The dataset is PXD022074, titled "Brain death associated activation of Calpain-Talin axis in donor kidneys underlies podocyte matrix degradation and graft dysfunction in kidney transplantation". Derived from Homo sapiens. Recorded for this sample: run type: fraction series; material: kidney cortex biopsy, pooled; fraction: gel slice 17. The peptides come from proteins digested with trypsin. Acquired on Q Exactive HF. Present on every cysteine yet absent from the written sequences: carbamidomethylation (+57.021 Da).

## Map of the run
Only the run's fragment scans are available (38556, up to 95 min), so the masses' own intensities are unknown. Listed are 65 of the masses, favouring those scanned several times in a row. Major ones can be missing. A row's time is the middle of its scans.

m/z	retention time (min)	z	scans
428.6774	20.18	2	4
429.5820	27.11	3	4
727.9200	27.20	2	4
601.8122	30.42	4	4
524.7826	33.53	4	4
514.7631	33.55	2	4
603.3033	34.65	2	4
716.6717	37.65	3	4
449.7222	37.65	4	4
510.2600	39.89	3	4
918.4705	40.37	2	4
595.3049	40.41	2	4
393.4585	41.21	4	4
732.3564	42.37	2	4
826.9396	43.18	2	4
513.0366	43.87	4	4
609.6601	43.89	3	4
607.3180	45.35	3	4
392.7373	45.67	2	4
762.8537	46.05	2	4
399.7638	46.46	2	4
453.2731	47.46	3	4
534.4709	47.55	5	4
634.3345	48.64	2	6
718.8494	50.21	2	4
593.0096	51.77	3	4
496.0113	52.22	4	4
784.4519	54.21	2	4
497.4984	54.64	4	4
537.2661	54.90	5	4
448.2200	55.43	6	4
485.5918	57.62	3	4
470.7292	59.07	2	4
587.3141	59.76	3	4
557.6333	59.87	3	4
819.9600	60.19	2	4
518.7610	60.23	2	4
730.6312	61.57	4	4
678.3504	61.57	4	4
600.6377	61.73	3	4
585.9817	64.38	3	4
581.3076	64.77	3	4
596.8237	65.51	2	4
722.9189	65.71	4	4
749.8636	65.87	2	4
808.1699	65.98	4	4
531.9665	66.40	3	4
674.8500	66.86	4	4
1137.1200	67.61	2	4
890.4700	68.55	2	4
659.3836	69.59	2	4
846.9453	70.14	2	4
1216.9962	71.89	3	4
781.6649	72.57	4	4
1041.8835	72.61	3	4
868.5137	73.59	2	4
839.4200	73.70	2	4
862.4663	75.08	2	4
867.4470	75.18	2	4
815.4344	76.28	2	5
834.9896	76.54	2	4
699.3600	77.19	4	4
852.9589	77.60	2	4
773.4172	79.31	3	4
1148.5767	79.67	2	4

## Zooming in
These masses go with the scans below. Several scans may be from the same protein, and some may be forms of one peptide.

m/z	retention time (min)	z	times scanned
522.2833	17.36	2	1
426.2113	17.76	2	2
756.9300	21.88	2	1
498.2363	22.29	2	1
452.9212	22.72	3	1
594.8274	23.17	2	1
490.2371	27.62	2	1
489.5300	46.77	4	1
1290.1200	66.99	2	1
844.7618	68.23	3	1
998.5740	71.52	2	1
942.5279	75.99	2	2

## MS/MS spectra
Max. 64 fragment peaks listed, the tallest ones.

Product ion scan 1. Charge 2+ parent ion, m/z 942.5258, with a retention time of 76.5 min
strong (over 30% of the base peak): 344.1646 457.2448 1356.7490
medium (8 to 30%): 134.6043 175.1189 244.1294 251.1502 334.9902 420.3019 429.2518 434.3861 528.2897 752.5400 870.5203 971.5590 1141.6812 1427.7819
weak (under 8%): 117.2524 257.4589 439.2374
Putative peptide: (ac)-LGMIAGGTGITPMLQLIR, low, 40%; anything else, low, 60%
Protein: NADH-cytochrome b5 reductase 1 (CYB5R1, Q9UHQ9) (or a close relative), if the peptide is right
Fragment assignments:
175.1189,y(1)
344.1646,b(3)
429.2518,a(4)
439.2374,b(4)-H2O
457.2448,b(4)
528.2897,b(5)
870.5203,y(7)
971.5590,y(8)
1141.6812,y(10)
1356.7490,y(13)
1427.7819,y(14)

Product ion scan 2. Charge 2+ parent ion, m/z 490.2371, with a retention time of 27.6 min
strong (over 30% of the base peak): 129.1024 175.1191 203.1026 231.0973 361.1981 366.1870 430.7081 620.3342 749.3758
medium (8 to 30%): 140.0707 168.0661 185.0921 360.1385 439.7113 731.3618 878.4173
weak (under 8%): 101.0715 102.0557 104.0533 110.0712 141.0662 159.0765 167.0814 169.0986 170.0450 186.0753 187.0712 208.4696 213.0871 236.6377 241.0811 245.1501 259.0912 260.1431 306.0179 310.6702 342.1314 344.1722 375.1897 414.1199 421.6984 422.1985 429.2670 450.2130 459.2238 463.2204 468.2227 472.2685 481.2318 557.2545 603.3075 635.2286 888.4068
Putative peptide: TEEMKWR, high, 99%
Protein: Prostaglandin E synthase 2 (PTGES2, Q9H7Z7)
Fragment assignments:
102.0557,immonium E
104.0533,immonium M
175.1191,y(1)
203.1026,a(2)
213.0871,b(2)-H2O
231.0973,b(2)
241.0811,internal-EE-H2O
259.0912,internal-EE
260.1431,internal-MK
310.6702,y(4)++
342.1314,b(3)-H2O
344.1722,y(2)-NH3
360.1385,b(3)
361.1981,y(2)
366.1870,y(5)-H2O++
375.1897,y(5)++
430.7081,y(6)-H2O++
439.7113,y(6)++
472.2685,y(3)-NH3
481.2318,p-H2O++
603.3075,y(4)-NH3
620.3342,y(4)
731.3618,y(5)-H2O
749.3758,y(5)
878.4173,y(6)

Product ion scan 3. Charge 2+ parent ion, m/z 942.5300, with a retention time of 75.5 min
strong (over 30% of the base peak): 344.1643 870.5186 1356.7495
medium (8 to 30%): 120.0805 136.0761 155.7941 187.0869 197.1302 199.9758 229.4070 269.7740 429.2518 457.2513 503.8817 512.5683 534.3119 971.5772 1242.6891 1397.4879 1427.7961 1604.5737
Putative peptide: (+26)-LGM(ox)IAGGTGITPMLQLIR, low, 40%; anything else, low, 60%
Protein: NADH-cytochrome b5 reductase 1 (CYB5R1, Q9UHQ9) (or a close relative), if the peptide is right
Fragment assignments:
197.1302,b(2)
344.1643,b(3)
429.2518,a(4)
457.2513,b(4)
534.3119,y(9)-NH3++
870.5186,y(7)
971.5772,y(8)
1356.7495,y(13)
1427.7961,y(14)

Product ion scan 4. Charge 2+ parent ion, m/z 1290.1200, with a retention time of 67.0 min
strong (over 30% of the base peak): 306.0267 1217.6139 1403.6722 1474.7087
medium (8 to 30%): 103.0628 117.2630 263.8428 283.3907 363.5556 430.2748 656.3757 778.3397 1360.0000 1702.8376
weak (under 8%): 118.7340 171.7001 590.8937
Putative peptide: AAGSSGFEAVEVAWPYAETPEALAR, fairly high, 90%
Protein: Putative hydroxypyruvate isomerase (HYI, Q5T013)
Fragment assignments:
430.2748,y(4)
656.3757,y(6)
778.3397,b(9)
1217.6139,y(11)
1403.6722,y(12)
1474.7087,y(13)
1702.8376,y(15)

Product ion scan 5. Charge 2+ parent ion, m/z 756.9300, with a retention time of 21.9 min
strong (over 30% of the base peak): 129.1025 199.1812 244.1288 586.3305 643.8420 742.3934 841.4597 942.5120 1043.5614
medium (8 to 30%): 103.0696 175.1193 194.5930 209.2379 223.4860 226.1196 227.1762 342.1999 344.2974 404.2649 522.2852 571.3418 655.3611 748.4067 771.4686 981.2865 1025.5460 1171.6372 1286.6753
Putative peptide: LLDKTTVSHNTKR, high, 99%
Protein: NADH-cytochrome b5 reductase 1 (CYB5R1, Q9UHQ9)
Fragment assignments:
175.1193,y(1)
199.1812,a(2)
227.1762,b(2)
244.1288,internal-DK
342.1999,b(3)
404.2649,y(3)
522.2852,y(9)++
571.3418,b(5)
586.3305,y(10)++
643.8420,y(11)++
655.3611,y(5)
742.3934,y(6)
748.4067,p-NH3++
771.4686,b(7)
841.4597,y(7)
942.5120,y(8)
1025.5460,y(9)-H2O
1043.5614,y(9)
1171.6372,y(10)
1286.6753,y(11)

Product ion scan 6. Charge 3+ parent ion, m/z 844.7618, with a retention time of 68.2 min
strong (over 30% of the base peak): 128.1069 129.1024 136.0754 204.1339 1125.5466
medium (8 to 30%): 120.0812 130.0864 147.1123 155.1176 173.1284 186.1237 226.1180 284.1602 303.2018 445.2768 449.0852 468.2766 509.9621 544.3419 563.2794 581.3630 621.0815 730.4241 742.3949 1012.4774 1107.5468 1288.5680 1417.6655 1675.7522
Putative peptide: (ac)-LQDNVREDLYEAADKWVAAVGK, low, 40%; anything else, low, 60%
Protein: Prostaglandin E synthase 2 (PTGES2, Q9H7Z7), if the peptide is right
Fragment assignments:
128.1069,a(1)
129.1024,y(1)-H2O
130.0864,y(1)-NH3
136.0754,immonium Y
147.1123,y(1)
186.1237,y(2)-H2O
204.1339,y(2)
284.1602,b(2)
303.2018,y(3)
445.2768,y(5)
544.3419,y(6)
563.2794,b(9)++
730.4241,y(7)
1012.4774,b(8)
1107.5468,b(9)-H2O
1125.5466,b(9)
1417.6655,b(11)

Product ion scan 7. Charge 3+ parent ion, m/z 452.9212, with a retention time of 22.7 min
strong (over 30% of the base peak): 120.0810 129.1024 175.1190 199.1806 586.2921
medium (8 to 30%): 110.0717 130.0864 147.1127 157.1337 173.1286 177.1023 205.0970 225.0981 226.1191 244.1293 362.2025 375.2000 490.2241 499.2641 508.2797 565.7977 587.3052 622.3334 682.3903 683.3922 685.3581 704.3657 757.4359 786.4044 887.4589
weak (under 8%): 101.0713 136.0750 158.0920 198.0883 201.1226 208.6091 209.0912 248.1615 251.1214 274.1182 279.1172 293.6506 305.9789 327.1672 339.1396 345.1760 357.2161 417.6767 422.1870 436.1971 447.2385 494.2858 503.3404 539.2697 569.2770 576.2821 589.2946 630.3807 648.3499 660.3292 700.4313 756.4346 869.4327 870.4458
Against scan 5, this peptide measures about 156.10 Da lighter. Moved by the same mass: scan 5's y(3) to 248.1615 (y(2) here), y(5) to 499.2641 (y(4) here), y(6) to 586.2921 (y(5) here), y(7) to 685.3581 (y(6) here), y(8) to 786.4044 (y(7) here).
Putative peptide: LLDKTTVSHNTK, high, 99%
Protein: NADH-cytochrome b5 reductase 1 (CYB5R1, Q9UHQ9)
Fragment assignments:
110.0717,immonium H
129.1024,y(1)-H2O
130.0864,y(1)-NH3
147.1127,y(1)
199.1806,a(2)
248.1615,y(2)
293.6506,y(5)++
339.1396,internal-SHN
345.1760,y(3)-NH3
357.2161,internal-LDK
362.2025,y(3)
447.2385,p-NH3+++
499.2641,y(4)
508.2797,y(9)++
565.7977,y(10)++
569.2770,y(5)-NH3
586.2921,y(5)
622.3334,y(11)++
685.3581,y(6)
786.4044,y(7)
869.4327,y(8)-H2O
870.4458,y(8)-NH3
887.4589,y(8)

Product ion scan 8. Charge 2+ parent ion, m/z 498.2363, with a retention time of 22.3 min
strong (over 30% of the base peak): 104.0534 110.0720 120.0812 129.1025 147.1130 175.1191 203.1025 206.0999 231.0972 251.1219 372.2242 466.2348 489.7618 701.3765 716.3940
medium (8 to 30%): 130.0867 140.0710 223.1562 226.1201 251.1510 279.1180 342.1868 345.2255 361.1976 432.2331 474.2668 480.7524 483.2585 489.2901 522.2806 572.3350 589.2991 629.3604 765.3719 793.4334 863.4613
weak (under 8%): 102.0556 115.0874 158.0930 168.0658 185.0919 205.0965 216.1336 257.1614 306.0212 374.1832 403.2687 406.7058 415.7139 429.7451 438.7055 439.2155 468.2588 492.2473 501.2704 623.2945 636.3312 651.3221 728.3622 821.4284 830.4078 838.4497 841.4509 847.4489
Relative to scan 2, this peptide measures about 16.00 Da heavier. Recurring here: that scan's b(2), y(1) and y(2). Moved by the same mass: scan 2's y(4) to 636.3312, y(5) to 765.3719.
Putative peptide: TEEM(ox)KWR, high, 99%
Protein: Prostaglandin E synthase 2 (PTGES2, Q9H7Z7)
Fragment assignments:
102.0556,immonium E
104.0534,immonium M
158.0930,y(1)-NH3
175.1191,y(1)
203.1025,a(2)
231.0972,b(2)
361.1976,y(2)
374.1832,y(5)-H2O++
438.7055,y(6)-H2O++
466.2348,p-CH4SO++
489.2901,y(3)
636.3312,y(4)
701.3765,y(5)-CH4SO
765.3719,y(5)
Probable co-eluting peptide: HLRDEGLR, charge 2, m/z 498.28; its peaks: b(2) 251.1510, y(3) 345.2255, y(4) 474.2668, b(4) 522.2806, b(5) 651.3221, b(7) 821.4284

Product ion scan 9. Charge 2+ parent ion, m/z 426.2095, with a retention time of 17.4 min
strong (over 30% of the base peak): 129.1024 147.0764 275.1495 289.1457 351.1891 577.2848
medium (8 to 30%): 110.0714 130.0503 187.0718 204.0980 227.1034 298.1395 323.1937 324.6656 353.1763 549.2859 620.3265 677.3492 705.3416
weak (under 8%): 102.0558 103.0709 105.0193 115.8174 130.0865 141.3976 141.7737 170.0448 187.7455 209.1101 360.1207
Putative peptide: RGHPEAGQ, high, 98%
Protein: Putative hydroxypyruvate isomerase (HYI, Q5T013)
Fragment assignments:
102.0558,immonium E
110.0714,immonium H
130.0503,y(1)-NH3
147.0764,y(1)
187.0718,y(2)-NH3
204.0980,y(2)
227.1034,internal-PE
289.1457,b(5)++
298.1395,internal-PEA
323.1937,a(3)
324.6656,b(6)++
351.1891,b(3)
353.1763,b(7)++
549.2859,a(5)
577.2848,b(5)
677.3492,a(7)
705.3416,b(7)

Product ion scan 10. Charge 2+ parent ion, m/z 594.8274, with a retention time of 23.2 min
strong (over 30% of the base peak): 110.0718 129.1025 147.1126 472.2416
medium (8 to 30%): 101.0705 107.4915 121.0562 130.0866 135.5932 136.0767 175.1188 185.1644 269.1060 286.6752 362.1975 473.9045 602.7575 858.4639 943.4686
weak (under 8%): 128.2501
Putative peptide: no reliable match

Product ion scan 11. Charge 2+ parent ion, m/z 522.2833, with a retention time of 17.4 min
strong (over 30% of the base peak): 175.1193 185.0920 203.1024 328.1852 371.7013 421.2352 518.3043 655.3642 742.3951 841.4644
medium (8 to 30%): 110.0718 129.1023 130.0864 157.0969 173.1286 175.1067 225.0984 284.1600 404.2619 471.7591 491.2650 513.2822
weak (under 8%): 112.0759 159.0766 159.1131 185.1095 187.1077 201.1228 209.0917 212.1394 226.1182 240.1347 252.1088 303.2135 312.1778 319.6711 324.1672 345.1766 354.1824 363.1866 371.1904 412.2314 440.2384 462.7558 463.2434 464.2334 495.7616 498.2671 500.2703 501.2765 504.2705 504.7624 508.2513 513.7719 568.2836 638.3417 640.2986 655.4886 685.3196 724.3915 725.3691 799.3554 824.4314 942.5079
Relative to scan 5, this peptide measures about 469.29 Da lighter. Recurring here: scan 5's y(1), y(3), y(5), y(6), y(7) and y(8).
Putative peptide: TTVSHNTKR, high, 99%
Protein: NADH-cytochrome b5 reductase 1 (CYB5R1, Q9UHQ9)
Fragment assignments:
110.0718,immonium H
159.1131,internal-VS-CO
173.1286,internal-TV-CO
175.1067,a(2)
175.1193,y(1)
185.0920,b(2)-H2O
187.1077,internal-VS
201.1228,internal-TV
203.1024,b(2)
225.0984,internal-SH
252.1088,internal-HN
284.1600,b(3)-H2O
303.2135,y(2)
319.6711,y(5)-NH3++
324.1672,internal-VSH
328.1852,y(5)++
363.1866,y(6)-NH3++
371.1904,b(4)-H2O
371.7013,y(6)++
404.2619,y(3)
412.2314,y(7)-H2O++
421.2352,y(7)++
462.7558,y(8)-H2O++
463.2434,y(8)-NH3++
471.7591,y(8)++
501.2765,y(4)-NH3
508.2513,b(5)-H2O
513.2822,p-H2O++
513.7719,p-NH3++
518.3043,y(4)
638.3417,y(5)-NH3
640.2986,b(6)
655.3642,y(5)
724.3915,y(6)-H2O
725.3691,y(6)-NH3
742.3951,y(6)
824.4314,y(7)-NH3
841.4644,y(7)
942.5079,y(8)

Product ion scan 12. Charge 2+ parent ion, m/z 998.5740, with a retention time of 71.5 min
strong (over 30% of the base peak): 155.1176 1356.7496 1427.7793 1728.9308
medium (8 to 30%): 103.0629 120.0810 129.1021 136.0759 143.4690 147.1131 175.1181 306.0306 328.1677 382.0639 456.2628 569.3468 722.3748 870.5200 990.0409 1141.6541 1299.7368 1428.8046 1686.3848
Putative peptide: (+26)-KLGMIAGGTGITPMLQLIR, fairly high, 85%; anything else, very low, 15%
Protein: NADH-cytochrome b5 reductase 1 (CYB5R1, Q9UHQ9)
Fragment assignments:
155.1176,b(1)
175.1181,y(1)
456.2628,b(4)
569.3468,b(5)
870.5200,y(7)
990.0409,p-NH3++
1141.6541,y(10)
1299.7368,y(12)
1356.7496,y(13)
1427.7793,y(14)
1728.9308,y(17)

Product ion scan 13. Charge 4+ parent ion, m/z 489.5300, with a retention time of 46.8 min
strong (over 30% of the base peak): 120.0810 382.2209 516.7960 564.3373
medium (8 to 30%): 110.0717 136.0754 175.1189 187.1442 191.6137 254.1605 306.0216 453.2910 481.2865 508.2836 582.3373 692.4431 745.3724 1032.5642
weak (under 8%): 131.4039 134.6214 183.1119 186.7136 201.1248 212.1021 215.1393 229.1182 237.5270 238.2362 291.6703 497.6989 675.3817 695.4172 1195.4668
Putative peptide: RPQVTLLDPNEKYLLR, fairly high, 90%
Protein: NADH-cytochrome b5 reductase 1 (CYB5R1, Q9UHQ9)
Fragment assignments:
136.0754,immonium Y
175.1189,y(1)
183.1119,internal-VT-H2O
187.1442,internal-TL-CO
191.6137,b(3)++
201.1248,internal-VT
212.1021,internal-PN
215.1393,internal-TL
229.1182,internal-LD
254.1605,b(2)
291.6703,b(5)++
382.2209,b(3)
453.2910,a(4)
481.2865,b(4)
508.2836,y(8)-NH3++
516.7960,y(8)++
582.3373,b(5)
692.4431,y(5)
695.4172,b(6)

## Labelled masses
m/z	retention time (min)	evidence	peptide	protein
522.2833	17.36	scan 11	TTVSHNTKR	CYB5R1
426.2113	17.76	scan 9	RGHPEAGQ	HYI
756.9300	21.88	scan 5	LLDKTTVSHNTKR	CYB5R1
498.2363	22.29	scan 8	TEEM(ox)KWR	PTGES2
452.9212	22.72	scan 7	LLDKTTVSHNTK	CYB5R1
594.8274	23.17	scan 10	not assigned	-
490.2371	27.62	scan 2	TEEMKWR	PTGES2
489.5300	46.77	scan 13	RPQVTLLDPNEKYLLR	CYB5R1
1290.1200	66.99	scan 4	AAGSSGFEAVEVAWPYAETPEALAR	HYI
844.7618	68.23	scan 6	(ac)-LQDNVREDLYEAADKWVAAVGK (only a guess)	PTGES2, if the peptide is right
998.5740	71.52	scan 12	(+26)-KLGMIAGGTGITPMLQLIR	CYB5R1
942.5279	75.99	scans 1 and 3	(+26)-LGM(ox)IAGGTGITPMLQLIR (only a guess)	CYB5R1 (or a close relative), if the peptide is right

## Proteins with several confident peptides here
- Scans 4 and 9: 2 peptides of Putative hydroxypyruvate isomerase (HYI, Q5T013). These scans cover residues 26-50 and 270-277 of its 277 residues.
- Scans 5, 7, 11, 12 and 13: 5 peptides of NADH-cytochrome b5 reductase 1 (CYB5R1, Q9UHQ9). These scans cover residues 35-63 and 178-196 of its 305 residues. Scans 1 and 3 may belong here too.